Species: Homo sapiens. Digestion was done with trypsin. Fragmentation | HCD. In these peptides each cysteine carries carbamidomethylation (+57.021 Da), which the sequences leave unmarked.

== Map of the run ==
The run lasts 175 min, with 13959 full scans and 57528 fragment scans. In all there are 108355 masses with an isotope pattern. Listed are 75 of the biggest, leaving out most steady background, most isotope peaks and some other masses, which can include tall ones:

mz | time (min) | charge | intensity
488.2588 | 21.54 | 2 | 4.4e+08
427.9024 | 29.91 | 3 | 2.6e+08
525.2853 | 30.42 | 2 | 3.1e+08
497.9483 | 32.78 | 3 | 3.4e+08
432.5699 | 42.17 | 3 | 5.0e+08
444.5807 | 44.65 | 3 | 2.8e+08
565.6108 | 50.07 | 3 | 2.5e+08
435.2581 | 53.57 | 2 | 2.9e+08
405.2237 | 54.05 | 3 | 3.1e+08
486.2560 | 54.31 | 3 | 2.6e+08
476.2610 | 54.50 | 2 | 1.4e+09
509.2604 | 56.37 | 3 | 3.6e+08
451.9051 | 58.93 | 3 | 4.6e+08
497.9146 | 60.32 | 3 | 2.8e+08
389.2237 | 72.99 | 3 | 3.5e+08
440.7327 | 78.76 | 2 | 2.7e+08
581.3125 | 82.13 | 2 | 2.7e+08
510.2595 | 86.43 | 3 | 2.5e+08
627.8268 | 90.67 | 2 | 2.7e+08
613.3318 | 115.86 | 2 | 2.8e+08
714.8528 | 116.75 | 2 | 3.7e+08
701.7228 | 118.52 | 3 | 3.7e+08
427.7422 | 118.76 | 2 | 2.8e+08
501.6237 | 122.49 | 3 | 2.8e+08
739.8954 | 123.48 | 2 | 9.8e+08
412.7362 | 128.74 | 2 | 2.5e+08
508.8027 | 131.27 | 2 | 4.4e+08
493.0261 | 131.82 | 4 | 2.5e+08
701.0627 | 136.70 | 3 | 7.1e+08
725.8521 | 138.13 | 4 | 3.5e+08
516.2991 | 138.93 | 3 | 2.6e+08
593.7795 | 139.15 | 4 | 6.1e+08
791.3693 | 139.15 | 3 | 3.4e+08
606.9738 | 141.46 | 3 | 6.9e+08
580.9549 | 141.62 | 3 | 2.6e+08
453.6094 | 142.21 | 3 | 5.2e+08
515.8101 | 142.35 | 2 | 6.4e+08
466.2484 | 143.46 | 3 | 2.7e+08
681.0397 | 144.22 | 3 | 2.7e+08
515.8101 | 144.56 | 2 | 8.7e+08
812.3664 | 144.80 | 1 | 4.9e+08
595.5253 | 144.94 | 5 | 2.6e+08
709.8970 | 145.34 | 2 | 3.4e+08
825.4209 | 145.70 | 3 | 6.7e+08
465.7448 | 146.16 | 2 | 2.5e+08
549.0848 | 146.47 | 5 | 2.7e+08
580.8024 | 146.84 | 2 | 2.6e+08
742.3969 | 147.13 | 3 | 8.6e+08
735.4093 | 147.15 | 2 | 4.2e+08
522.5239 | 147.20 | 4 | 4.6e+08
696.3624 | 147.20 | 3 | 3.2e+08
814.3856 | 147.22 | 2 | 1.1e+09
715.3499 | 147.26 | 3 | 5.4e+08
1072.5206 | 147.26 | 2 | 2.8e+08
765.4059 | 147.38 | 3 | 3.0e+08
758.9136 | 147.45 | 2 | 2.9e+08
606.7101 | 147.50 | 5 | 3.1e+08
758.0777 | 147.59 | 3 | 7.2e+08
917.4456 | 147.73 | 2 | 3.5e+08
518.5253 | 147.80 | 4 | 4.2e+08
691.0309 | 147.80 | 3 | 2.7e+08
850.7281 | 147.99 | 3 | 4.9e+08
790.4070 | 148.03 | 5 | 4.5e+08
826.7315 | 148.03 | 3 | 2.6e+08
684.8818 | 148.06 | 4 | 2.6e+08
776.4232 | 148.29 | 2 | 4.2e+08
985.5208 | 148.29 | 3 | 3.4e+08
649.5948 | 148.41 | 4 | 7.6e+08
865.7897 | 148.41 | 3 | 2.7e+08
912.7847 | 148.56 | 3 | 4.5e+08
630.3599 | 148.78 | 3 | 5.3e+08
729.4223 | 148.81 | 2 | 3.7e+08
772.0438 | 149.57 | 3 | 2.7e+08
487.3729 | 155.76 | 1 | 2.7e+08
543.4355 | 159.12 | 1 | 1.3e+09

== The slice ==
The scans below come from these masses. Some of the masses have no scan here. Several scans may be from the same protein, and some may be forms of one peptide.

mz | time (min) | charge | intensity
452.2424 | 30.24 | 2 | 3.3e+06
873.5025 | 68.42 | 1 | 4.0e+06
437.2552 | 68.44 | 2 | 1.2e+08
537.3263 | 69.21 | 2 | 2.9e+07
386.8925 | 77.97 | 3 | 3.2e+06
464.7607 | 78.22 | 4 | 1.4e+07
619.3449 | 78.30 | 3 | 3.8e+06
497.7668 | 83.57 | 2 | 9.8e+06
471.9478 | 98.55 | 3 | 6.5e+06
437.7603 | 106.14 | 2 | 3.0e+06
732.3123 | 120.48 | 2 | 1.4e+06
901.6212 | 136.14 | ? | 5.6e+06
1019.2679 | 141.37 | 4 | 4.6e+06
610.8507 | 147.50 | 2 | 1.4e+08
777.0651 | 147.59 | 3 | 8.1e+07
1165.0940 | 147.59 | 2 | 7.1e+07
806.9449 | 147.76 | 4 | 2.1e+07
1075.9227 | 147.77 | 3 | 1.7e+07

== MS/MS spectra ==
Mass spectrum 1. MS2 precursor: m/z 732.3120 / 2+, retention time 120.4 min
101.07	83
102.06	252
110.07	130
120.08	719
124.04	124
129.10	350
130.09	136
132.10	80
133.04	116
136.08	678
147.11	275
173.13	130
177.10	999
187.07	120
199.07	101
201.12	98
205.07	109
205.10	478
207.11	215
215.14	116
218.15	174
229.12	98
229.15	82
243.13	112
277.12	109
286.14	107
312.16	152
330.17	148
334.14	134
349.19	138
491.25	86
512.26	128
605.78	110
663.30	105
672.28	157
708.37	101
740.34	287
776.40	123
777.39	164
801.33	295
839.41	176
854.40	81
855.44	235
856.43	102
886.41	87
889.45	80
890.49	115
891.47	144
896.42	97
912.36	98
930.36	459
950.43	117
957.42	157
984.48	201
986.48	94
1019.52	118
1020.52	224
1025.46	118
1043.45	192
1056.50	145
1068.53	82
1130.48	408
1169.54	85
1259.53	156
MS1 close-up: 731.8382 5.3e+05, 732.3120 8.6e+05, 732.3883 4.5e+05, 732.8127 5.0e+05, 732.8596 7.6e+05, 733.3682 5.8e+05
Peptide call: GFESLEECYMAK (0.99)
Source protein: Dihydrolipoyllysine-residue acetyltransferase component of pyruvate dehydrogenase complex, mitochondrial (DLAT, P10515)
Annotation:
  102.06 E immonium
  120.08 F immonium
  129.10 y1-18
  130.09 y1-17
  133.04 C(cam) immonium
  136.08 Y immonium
  147.11 y1
  177.10 a2
  201.12 y2-17
  205.10 b2
  215.14 internal LE-28
  218.15 y2
  243.13 internal LE
  277.12 internal FE
  312.16 internal ESL-18
  330.17 internal ESL
  334.14 b3
  349.19 y3
  512.26 y4
  663.30 b6
  672.28 y5
  801.33 y6
  912.36 y7-18
  930.36 y7
  1043.45 y8
  1130.48 y9
  1259.53 y10

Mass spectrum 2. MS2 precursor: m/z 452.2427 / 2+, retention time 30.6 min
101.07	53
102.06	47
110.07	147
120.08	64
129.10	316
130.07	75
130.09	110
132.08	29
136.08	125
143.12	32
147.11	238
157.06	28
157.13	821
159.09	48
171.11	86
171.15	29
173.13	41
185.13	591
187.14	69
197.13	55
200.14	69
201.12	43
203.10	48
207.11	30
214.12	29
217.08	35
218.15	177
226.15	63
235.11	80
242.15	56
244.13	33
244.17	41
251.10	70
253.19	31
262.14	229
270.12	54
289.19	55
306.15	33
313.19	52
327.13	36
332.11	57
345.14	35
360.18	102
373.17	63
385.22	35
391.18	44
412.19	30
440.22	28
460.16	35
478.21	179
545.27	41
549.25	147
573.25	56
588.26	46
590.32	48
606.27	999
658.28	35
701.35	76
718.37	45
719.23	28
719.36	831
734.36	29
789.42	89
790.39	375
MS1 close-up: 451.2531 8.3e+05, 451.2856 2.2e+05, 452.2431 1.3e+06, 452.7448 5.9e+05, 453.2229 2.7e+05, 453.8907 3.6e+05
Peptide call: LAIGASEDK (0.99)
Source protein: Dihydrolipoyllysine-residue acetyltransferase component of pyruvate dehydrogenase complex, mitochondrial (DLAT, P10515)
Annotation:
  102.06 E immonium
  129.10 y1-18
  130.09 y1-17
  143.12 internal IG-28
  147.11 y1
  157.13 a2
  171.11 internal IG
  185.13 b2
  217.08 internal SE
  242.15 internal AIG
  244.13 y2-18
  262.14 y2
  313.19 internal AIGA
  332.11 internal SED
  345.14 internal GASE
  360.18 y7^2
  373.17 y3-18
  391.18 y3
  478.21 y4
  549.25 y5
  588.26 y6-18
  606.27 y6
  701.35 y7-18
  719.36 y7
  790.39 y8

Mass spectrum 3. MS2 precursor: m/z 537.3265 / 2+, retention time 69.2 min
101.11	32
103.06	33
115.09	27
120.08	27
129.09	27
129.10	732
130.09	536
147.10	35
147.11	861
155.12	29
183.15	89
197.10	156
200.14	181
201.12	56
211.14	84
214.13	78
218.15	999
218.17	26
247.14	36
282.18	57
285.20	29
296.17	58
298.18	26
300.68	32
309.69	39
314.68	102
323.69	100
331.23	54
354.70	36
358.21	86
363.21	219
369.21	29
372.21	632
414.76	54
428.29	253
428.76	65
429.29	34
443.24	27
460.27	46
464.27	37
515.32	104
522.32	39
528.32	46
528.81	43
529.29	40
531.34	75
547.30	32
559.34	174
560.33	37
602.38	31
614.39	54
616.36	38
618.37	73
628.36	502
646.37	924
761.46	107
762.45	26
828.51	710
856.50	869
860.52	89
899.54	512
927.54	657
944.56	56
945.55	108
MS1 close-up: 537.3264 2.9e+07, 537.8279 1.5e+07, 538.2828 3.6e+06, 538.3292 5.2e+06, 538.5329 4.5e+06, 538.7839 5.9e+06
Peptide call: GRVFVSPLAK (0.99)
Source protein: Dihydrolipoyllysine-residue acetyltransferase component of pyruvate dehydrogenase complex, mitochondrial (DLAT, P10515)
Annotation:
  101.11 K immonium
  120.08 F immonium
  129.10 y1-18
  130.09 y1-17
  147.11 y1
  183.15 internal PL-28
  197.10 b2-17
  200.14 y2-18
  201.12 y2-17
  211.14 internal PL
  214.13 b2
  218.15 y2
  247.14 internal VF
  282.18 internal PLA
  285.20 a3
  296.17 b3-17
  298.18 internal SPL
  314.68 b6-18^2
  323.69 b6^2
  331.23 y3
  363.21 b7-18^2
  369.21 internal SPLA
  372.21 b7^2
  428.29 y4
  428.76 b8^2
  443.24 b4-17
  460.27 b4
  464.27 b9^2
  515.32 y5
  528.32 p-18^2
  528.81 p-17^2
  531.34 a5
  559.34 b5
  614.39 y6
  618.37 a6
  628.36 b6-18
  646.37 b6
  761.46 y7
  828.51 a8
  856.50 b8
  860.52 y8
  899.54 a9
  927.54 b9

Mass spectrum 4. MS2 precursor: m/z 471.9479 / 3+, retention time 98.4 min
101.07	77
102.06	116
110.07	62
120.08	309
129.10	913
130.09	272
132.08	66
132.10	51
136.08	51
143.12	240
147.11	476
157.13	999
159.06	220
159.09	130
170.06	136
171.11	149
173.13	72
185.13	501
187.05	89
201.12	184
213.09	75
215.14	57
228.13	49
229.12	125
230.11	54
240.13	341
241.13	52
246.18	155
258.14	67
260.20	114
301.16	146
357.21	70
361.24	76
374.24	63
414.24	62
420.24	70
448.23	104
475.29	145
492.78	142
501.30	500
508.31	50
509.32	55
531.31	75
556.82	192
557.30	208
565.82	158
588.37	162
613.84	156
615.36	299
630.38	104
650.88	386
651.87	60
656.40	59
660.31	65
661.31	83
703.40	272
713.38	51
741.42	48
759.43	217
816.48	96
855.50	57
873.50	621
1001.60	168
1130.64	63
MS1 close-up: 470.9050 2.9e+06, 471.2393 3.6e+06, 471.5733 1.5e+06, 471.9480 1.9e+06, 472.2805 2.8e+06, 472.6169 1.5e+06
Peptide call: LAVEKGIDLTQVK (0.99)
Source protein: Dihydrolipoyllysine-residue acetyltransferase component of pyruvate dehydrogenase complex, mitochondrial (DLAT, P10515)
Annotation:
  101.07 Q immonium
  102.06 E immonium
  129.10 y1-18
  130.09 y1-17
  143.12 internal AV-28
  147.11 y1
  157.13 a2
  171.11 internal AV
  185.13 b2
  201.12 internal VE-28
  215.14 internal LT
  228.13 internal QV
  229.12 internal VE
  230.11 internal TQ
  246.18 y2
  357.21 y3-17
  374.24 y3
  414.24 internal VEKG
  475.29 y4
  501.30 y9^2
  556.82 y10-18^2
  565.82 y10^2
  588.37 y5
  615.36 y11^2
  650.88 y12^2
  703.40 y6
  816.48 y7
  855.50 y8-18
  873.50 y8
  1001.60 y9
  1130.64 y10

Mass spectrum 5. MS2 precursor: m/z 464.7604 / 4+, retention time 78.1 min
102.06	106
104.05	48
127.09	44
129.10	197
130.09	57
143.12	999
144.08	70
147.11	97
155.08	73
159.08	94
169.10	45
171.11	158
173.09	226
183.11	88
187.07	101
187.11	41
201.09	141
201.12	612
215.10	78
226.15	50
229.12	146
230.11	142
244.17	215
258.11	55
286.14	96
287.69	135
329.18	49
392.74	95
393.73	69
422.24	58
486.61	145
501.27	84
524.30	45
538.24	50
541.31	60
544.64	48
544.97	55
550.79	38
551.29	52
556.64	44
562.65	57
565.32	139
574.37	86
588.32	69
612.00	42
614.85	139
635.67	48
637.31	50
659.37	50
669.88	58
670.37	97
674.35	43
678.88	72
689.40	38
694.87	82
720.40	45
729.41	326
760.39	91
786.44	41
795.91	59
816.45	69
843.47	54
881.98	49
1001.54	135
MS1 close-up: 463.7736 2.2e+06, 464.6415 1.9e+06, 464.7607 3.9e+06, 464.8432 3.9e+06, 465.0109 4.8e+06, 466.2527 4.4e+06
Peptide call: GIDLTQVKGTGPDGRITK (0.99)
Source protein: Dihydrolipoyllysine-residue acetyltransferase component of pyruvate dehydrogenase complex, mitochondrial (DLAT, P10515)
Annotation:
  127.09 internal GP-28
  129.10 y1-18
  130.09 y1-17
  143.12 a2
  147.11 y1
  155.08 internal GP
  159.08 internal GT
  171.11 b2
  201.12 internal ID-28
  229.12 internal ID
  230.11 internal TQ
  286.14 b3
  287.69 y5^2
  329.18 internal TQV
  393.73 y7^2
  422.24 y8^2
  486.61 y14^3
  501.27 y10^2
  524.30 y15^3
  562.65 y16^3
  565.32 y11^2
  574.37 y5
  614.85 y12^2
  669.88 y13-18^2
  670.37 y13-17^2
  678.88 y13^2
  689.40 y6
  720.40 y14-18^2
  729.41 y14^2
  786.44 y7
  843.47 y8
  1001.54 y10

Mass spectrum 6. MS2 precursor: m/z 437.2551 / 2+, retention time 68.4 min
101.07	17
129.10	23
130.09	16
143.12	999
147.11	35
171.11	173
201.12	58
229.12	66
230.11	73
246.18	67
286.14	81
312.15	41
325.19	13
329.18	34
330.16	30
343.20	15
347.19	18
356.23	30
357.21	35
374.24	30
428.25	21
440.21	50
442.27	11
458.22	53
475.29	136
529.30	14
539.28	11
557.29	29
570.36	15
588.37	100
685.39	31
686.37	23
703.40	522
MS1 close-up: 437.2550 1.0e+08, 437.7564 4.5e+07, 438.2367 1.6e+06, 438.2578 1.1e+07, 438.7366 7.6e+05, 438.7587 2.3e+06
Relative to scan 4, this peptide measures about 540.33 Da lighter. Recurring here: scan 4's y1, y2, y3, y4, y5 and y6.
Peptide call: GIDLTQVK (0.99)
Source protein: Dihydrolipoyllysine-residue acetyltransferase component of pyruvate dehydrogenase complex, mitochondrial (DLAT, P10515)
Annotation:
  101.07 Q immonium
  129.10 y1-18
  130.09 y1-17
  143.12 a2
  147.11 y1
  171.11 b2
  201.12 internal ID-28
  229.12 internal ID
  230.11 internal TQ
  246.18 y2
  286.14 b3
  312.15 internal DLT-18
  329.18 internal TQV
  330.16 internal DLT
  343.20 y6-18^2
  356.23 y3-18
  357.21 y3-17
  374.24 y3
  428.25 p-18^2
  442.27 internal LTQV
  458.22 internal DLTQ
  475.29 y4
  570.36 y5-18
  588.37 y5
  685.39 y6-18
  686.37 y6-17
  703.40 y6

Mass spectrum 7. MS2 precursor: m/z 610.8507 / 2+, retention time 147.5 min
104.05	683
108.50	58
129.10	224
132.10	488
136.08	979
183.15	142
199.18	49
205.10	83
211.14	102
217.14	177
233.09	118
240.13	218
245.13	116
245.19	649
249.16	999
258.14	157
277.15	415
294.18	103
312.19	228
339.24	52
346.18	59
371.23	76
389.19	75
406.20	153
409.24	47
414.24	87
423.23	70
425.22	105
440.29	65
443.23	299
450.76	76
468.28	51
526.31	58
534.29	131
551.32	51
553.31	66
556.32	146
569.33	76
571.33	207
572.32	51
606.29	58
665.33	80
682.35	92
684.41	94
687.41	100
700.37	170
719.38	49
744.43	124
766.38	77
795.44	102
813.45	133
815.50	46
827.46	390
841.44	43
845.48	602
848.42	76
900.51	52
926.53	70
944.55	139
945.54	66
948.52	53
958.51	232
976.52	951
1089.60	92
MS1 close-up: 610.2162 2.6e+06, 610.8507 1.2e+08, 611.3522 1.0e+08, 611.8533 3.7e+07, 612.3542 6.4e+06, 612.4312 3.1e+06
Peptide call: YLEKPITMLL (0.99)
Source protein: Dihydrolipoyllysine-residue acetyltransferase component of pyruvate dehydrogenase complex, mitochondrial (DLAT, P10515)
Annotation:
  104.05 M immonium
  132.10 y1
  136.08 Y immonium
  183.15 internal PI-28
  205.10 internal TM-28
  211.14 internal PI
  217.14 internal ML-28
  233.09 internal TM
  240.13 internal EK-18
  245.13 internal ML
  245.19 y2
  249.16 a2
  258.14 internal EK
  277.15 b2
  294.18 internal PIT-18
  312.19 internal PIT
  339.24 internal KPI
  346.18 internal ITM
  371.23 internal LEK
  406.20 b3
  414.24 b7-18^2
  440.29 internal KPIT
  443.23 internal PITM
  468.28 internal LEKP
  534.29 b4
  556.32 internal PITML
  687.41 y6
  744.43 b6
  815.50 y7
  827.46 b7-18
  845.48 b7
  926.53 y8-18
  944.55 y8
  948.52 a8
  958.51 b8-18
  976.52 b8
  1089.60 b9

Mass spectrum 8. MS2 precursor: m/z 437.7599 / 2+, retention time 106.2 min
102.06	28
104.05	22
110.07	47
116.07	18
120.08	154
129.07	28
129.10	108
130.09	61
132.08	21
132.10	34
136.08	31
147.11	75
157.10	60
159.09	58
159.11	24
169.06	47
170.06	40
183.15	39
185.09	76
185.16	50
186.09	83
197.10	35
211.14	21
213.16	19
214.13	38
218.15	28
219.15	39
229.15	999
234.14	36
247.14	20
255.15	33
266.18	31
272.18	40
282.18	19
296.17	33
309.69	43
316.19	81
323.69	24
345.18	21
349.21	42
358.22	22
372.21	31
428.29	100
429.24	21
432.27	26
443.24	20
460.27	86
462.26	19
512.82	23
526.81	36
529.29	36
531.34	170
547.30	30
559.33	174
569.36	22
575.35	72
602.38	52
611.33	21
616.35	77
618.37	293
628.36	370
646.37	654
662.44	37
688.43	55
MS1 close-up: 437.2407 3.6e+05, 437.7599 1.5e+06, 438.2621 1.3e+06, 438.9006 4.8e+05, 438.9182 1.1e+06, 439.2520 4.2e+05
Compared with scan 3, the neutral mass is about 199.13 Da lighter. Shared peaks include that scan's b2, b4, b5, b6, b6^2 and b7^2. Moved by the same mass: scan 3's y3 to 132.10 (y1 here), y4 to 229.15 (y2 here), y5 to 316.19 (y3 here).
Peptide call: GRVFVSPL (0.98)
Source protein: Dihydrolipoyllysine-residue acetyltransferase component of pyruvate dehydrogenase complex, mitochondrial (DLAT, P10515)
Annotation:
  120.08 F immonium
  132.10 y1
  157.10 internal SP-28
  185.09 internal SP
  197.10 b2-17
  211.14 y2-18
  214.13 b2
  219.15 internal VF-28
  229.15 y2
  247.14 internal VF
  296.17 b3-17
  316.19 y3
  323.69 b6^2
  372.21 b7^2
  432.27 a4
  443.24 b4-17
  460.27 b4
  531.34 a5
  559.33 b5
  618.37 a6
  628.36 b6-18
  646.37 b6

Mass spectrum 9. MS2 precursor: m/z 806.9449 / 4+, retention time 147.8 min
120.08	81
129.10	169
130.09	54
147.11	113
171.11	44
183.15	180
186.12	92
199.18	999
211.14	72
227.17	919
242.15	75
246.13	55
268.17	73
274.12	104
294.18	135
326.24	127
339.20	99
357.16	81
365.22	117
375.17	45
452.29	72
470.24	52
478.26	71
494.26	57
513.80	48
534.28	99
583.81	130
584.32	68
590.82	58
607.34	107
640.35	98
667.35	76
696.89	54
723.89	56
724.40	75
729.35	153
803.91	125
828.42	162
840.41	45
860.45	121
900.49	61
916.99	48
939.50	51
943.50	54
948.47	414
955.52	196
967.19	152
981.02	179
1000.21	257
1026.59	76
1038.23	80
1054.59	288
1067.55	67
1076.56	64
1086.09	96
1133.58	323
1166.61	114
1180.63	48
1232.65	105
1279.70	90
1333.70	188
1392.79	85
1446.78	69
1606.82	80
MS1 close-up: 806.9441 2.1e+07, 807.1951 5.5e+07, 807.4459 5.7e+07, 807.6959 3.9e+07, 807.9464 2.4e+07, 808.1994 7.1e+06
Peptide call: ILVAEGTRDVPIGAIICITVGKPEDIEAFK (0.99)
Source protein: Dihydrolipoyllysine-residue acetyltransferase component of pyruvate dehydrogenase complex, mitochondrial (DLAT, P10515)
Annotation:
  120.08 F immonium
  129.10 y1-18
  130.09 y1-17
  147.11 y1
  171.11 internal VA
  183.15 internal PI-28
  186.12 internal GK
  199.18 a2
  211.14 internal PI
  227.17 b2
  242.15 internal IGA
  246.13 internal IC-28
  268.17 internal PIG
  274.12 internal IC
  294.18 y2
  326.24 b3
  339.20 internal PIGA
  357.16 internal CIT-18
  365.22 y3
  375.17 internal CIT
  452.29 internal PIGAI
  478.26 b9^2
  494.26 y4
  607.34 y5
  667.35 y12^2
  696.89 b14^2
  723.89 y13^2
  724.40 y20^3
  803.91 y14^2
  860.45 y15^2
  900.49 y25^3
  916.99 y16^2
  943.50 y26^3
  948.47 y8
  955.52 b9
  967.19 y27^3
  981.02 y18^2
  1000.21 y28^3
  1026.59 a10
  1054.59 b10
  1076.56 y9
  1086.09 y20^2
  1133.58 y10
  1232.65 y11
  1333.70 y12
  1392.79 b14
  1446.78 y13
  1606.82 y14

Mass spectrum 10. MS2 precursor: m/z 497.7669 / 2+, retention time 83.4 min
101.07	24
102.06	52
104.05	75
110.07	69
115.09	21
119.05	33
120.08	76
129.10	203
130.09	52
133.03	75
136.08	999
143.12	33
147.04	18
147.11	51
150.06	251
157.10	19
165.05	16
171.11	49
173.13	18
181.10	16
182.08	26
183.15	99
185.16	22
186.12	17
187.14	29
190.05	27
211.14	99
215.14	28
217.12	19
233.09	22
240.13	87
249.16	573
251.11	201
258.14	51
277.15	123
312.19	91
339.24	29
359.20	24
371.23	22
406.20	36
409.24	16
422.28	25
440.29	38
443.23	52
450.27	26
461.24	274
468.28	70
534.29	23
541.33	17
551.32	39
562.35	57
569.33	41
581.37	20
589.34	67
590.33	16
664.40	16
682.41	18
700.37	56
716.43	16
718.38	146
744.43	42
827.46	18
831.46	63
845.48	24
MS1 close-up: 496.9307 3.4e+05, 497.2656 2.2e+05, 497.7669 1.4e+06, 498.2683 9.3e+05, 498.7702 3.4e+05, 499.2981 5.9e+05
Compared with scan 7, the neutral mass is about 226.17 Da lighter. Shared peaks include that scan's b2, b3, b4, b6 and b7. Moved by the same mass: scan 7's y6 to 461.24 (y4 here), y7 to 589.34 (y5 here), y8 to 718.38 (y6 here).
Peptide call: YLEKPITM (0.99)
Source protein: Dihydrolipoyllysine-residue acetyltransferase component of pyruvate dehydrogenase complex, mitochondrial (DLAT, P10515)
Annotation:
  102.06 E immonium
  104.05 M immonium
  136.08 Y immonium
  150.06 y1
  183.15 internal PI-28
  187.14 internal IT-28
  211.14 internal PI
  215.14 internal IT
  233.09 y2-18
  240.13 internal EK-18
  249.16 a2
  251.11 y2
  258.14 internal EK
  277.15 b2
  312.19 internal PIT
  339.24 internal KPI
  371.23 internal LEK
  406.20 b3
  440.29 internal KPIT
  443.23 y4-18
  461.24 y4
  468.28 internal LEKP
  534.29 b4
  589.34 y5
  700.37 y6-18
  716.43 a6
  718.38 y6
  744.43 b6
  831.46 y7
  845.48 b7

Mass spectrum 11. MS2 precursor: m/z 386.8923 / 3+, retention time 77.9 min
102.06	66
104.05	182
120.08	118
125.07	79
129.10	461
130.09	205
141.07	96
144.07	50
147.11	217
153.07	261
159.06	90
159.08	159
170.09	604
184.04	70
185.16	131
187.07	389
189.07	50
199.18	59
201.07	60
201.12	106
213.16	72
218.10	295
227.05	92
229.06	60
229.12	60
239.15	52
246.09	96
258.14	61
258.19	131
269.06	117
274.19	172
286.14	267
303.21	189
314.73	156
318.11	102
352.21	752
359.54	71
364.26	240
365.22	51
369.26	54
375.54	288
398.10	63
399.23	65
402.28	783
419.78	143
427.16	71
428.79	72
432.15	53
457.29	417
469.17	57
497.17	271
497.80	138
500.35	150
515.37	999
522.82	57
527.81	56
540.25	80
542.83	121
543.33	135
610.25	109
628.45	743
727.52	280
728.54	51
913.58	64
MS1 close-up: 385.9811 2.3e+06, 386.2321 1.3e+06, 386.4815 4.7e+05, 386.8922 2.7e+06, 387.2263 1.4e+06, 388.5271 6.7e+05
Peptide call: NMGEVLLVRK (0.99)
Source protein: Dihydrolipoyllysine-residue acetyltransferase component of pyruvate dehydrogenase complex, mitochondrial (DLAT, P10515)
Annotation:
  102.06 E immonium
  104.05 M immonium
  129.10 y1-18
  130.09 y1-17
  147.11 y1
  159.08 internal GE-28
  185.16 internal VL-28
  187.07 internal GE
  189.07 internal MG
  201.12 internal EV-28
  213.16 internal VL
  218.10 a2
  229.06 b2-17
  229.12 internal EV
  246.09 b2
  258.19 y4^2
  286.14 internal GEV
  303.21 y2
  314.73 y5^2
  318.11 internal MGE
  364.26 y6^2
  369.26 internal LVR
  402.28 y3
  419.78 y7-18^2
  428.79 y7^2
  432.15 b4
  457.29 y8^2
  515.37 y4
  522.82 y9^2
  628.45 y5
  727.52 y6
  913.58 y8

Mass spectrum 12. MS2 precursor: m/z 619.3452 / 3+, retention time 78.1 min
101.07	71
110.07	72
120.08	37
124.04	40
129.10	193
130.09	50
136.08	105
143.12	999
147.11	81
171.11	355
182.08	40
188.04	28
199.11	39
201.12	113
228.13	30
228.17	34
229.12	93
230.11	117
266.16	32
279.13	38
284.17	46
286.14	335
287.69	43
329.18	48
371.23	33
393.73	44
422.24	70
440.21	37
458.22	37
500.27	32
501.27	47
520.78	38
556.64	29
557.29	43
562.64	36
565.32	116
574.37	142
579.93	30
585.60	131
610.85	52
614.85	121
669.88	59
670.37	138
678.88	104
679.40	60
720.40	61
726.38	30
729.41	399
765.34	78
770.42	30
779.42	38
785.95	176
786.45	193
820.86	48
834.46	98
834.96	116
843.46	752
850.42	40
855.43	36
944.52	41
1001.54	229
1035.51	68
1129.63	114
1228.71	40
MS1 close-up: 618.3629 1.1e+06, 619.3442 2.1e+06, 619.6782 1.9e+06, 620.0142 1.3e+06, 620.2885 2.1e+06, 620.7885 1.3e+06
Same neutral mass as scan 5, in a different charge state and at about the same time. The peaks in common include scan 5's y8^2, y10, y10^2, y11^2, y12^2, y13^2, y14^2 and y16^3.
Peptide call: GIDLTQVKGTGPDGRITK (0.99)
Source protein: Dihydrolipoyllysine-residue acetyltransferase component of pyruvate dehydrogenase complex, mitochondrial (DLAT, P10515)
Annotation:
  101.07 Q immonium
  129.10 y1-18
  130.09 y1-17
  143.12 a2
  147.11 y1
  171.11 b2
  201.12 internal ID-28
  228.13 internal QV
  228.17 internal VK
  229.12 internal ID
  230.11 internal TQ
  286.14 b3
  287.69 y5^2
  329.18 internal TQV
  393.73 y7^2
  422.24 y8^2
  458.22 internal DLTQ
  500.27 b5
  501.27 y10^2
  562.64 y16^3
  565.32 y11^2
  574.37 y5
  614.85 y12^2
  669.88 y13-18^2
  670.37 y13-17^2
  678.88 y13^2
  720.40 y14-18^2
  729.41 y14^2
  785.95 y15^2
  786.45 y7
  834.46 y16-18^2
  834.96 y16-17^2
  843.46 y8
  944.52 y9
  1001.54 y10
  1129.63 y11
  1228.71 y12

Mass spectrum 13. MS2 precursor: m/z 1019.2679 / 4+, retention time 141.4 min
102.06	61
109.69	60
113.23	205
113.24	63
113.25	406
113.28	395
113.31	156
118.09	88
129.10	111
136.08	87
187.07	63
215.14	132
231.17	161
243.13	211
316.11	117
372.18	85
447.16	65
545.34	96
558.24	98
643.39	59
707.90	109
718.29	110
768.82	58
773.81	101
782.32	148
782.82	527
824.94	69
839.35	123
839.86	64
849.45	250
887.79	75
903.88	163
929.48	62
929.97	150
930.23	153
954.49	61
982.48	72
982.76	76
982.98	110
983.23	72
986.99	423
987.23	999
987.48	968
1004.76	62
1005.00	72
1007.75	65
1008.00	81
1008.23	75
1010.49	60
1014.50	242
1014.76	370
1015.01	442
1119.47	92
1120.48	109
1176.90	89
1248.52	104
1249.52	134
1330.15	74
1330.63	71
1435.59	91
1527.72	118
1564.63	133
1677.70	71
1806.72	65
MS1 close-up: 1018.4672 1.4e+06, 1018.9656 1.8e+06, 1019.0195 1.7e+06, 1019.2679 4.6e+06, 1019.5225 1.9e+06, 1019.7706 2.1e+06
Peptide call: unknown

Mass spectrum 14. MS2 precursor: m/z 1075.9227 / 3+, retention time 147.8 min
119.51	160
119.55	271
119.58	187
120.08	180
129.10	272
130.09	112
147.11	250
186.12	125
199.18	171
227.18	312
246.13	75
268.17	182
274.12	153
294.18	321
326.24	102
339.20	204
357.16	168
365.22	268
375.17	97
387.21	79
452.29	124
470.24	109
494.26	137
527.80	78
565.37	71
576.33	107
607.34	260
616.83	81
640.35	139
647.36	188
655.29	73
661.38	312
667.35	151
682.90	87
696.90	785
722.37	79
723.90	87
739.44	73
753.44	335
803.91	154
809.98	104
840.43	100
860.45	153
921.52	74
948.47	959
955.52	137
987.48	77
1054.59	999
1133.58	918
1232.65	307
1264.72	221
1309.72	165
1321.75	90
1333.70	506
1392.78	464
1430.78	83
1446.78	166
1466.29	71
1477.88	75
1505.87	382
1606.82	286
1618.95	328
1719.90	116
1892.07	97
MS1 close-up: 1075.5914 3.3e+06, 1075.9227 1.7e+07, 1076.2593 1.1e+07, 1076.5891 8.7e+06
Peptide call: ILVAEGTRDVPIGAIICITVGKPEDIEAFK at M+1 (0.99)
Source protein: Dihydrolipoyllysine-residue acetyltransferase component of pyruvate dehydrogenase complex, mitochondrial (DLAT, P10515)
Annotation:
  120.08 F immonium
  129.10 y1-18
  130.09 y1-17
  147.11 y1
  186.12 internal GK
  199.18 a2
  227.18 b2
  246.13 internal IC-28
  268.17 internal PIG
  274.12 internal IC
  294.18 y2
  326.24 b3
  339.20 internal PIGA
  357.16 internal CIT-18
  365.22 y3
  375.17 internal CIT
  387.21 internal IIC
  452.29 internal PIGAI
  494.26 y4
  527.80 b10^2
  565.37 internal PIGAII
  576.33 b11^2
  607.34 y5
  616.83 y11^2
  655.29 internal PEDIEA
  661.38 b13^2
  667.35 y12^2
  696.90 b14^2
  722.37 y6
  723.90 y13^2
  753.44 b15^2
  803.91 y14^2
  809.98 b16^2
  860.45 y15^2
  948.47 y8
  955.52 b9
  1054.59 b10
  1133.58 y10
  1232.65 y11
  1264.72 b12
  1309.72 b25^2
  1321.75 b13
  1333.70 y12
  1392.78 b14
  1430.78 b27^2
  1446.78 y13
  1466.29 b28^2
  1477.88 a15
  1505.87 b15
  1606.82 y14
  1618.95 b16
  1719.90 y15
  1892.07 b18

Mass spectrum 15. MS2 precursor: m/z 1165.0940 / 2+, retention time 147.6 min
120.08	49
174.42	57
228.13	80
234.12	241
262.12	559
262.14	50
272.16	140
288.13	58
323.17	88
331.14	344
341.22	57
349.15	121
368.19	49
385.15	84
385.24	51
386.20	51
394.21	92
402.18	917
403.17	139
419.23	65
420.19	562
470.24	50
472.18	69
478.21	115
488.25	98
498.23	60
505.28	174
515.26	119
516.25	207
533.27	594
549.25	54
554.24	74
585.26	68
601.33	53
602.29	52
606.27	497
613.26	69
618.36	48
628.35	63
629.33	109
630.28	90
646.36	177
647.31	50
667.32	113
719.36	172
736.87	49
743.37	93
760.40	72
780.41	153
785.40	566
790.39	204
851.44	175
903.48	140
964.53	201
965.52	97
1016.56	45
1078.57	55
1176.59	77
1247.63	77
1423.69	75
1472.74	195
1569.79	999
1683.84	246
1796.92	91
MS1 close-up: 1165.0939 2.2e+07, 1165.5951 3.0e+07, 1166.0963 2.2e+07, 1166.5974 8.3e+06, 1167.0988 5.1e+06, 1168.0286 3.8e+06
Against scan 2, this peptide measures about 1425.70 Da heavier. The peaks in common include scan 2's y2, y4, y5, y6, y7 and y8.
Peptide call: NFSAIINPPQACILAIGASEDK (0.99)
Source protein: Dihydrolipoyllysine-residue acetyltransferase component of pyruvate dehydrogenase complex, mitochondrial (DLAT, P10515)
Annotation:
  120.08 F immonium
  228.13 internal IN
  234.12 a2
  262.12 b2
  262.14 y2
  272.16 internal SAI
  323.17 internal PPQ
  331.14 b3-18
  341.22 internal IIN
  349.15 b3
  385.24 internal SAII
  394.21 internal PPQA
  402.18 b4-18
  419.23 internal FSAI
  420.19 b4
  478.21 y4
  505.28 a5
  515.26 b5-18
  516.25 b5-17
  533.27 b5
  549.25 y5
  554.24 internal PPQAC
  606.27 y6
  618.36 a6
  628.35 b6-18
  629.33 b6-17
  646.36 b6
  667.32 internal PPQACI
  719.36 y7
  736.87 y14^2
  743.37 b7-17
  760.40 b7
  785.40 y15^2
  790.39 y8
  903.48 y9
  1016.56 y10
  1176.59 y11
  1247.63 y12
  1472.74 y14
  1569.79 y15
  1683.84 y16
  1796.92 y17

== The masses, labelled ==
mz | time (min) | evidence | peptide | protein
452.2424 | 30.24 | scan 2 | LAIGASEDK | DLAT
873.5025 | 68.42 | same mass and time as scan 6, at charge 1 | GIDLTQVK | DLAT
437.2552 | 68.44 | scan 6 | GIDLTQVK | DLAT
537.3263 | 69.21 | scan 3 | GRVFVSPLAK | DLAT
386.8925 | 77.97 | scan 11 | NMGEVLLVRK | DLAT
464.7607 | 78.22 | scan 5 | GIDLTQVKGTGPDGRITK | DLAT
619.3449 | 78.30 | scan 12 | GIDLTQVKGTGPDGRITK | DLAT
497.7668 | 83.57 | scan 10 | YLEKPITM | DLAT
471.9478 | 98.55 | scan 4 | LAVEKGIDLTQVK | DLAT
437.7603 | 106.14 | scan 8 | GRVFVSPL | DLAT
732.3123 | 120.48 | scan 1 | GFESLEECYMAK | DLAT
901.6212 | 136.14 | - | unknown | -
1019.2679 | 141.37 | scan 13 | unknown | -
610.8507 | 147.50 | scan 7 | YLEKPITMLL | DLAT
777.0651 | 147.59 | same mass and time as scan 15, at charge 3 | NFSAIINPPQACILAIGASEDK | DLAT
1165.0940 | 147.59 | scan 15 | NFSAIINPPQACILAIGASEDK | DLAT
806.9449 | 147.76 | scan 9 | ILVAEGTRDVPIGAIICITVGKPEDIEAFK | DLAT
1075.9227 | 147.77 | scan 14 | ILVAEGTRDVPIGAIICITVGKPEDIEAFK at M+1 | DLAT

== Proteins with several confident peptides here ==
- Scans 1, 2, 3, 4, 5, 6, 7, 8, 9, 10, 11, 12, 14 and 15: 12 peptides of Dihydrolipoyllysine-residue acetyltransferase component of pyruvate dehydrogenase complex, mitochondrial (DLAT, P10515). These scans cover residues 136-177, 353-362, 364-386, 453-462, 575-596 and 638-647 of its 647 residues.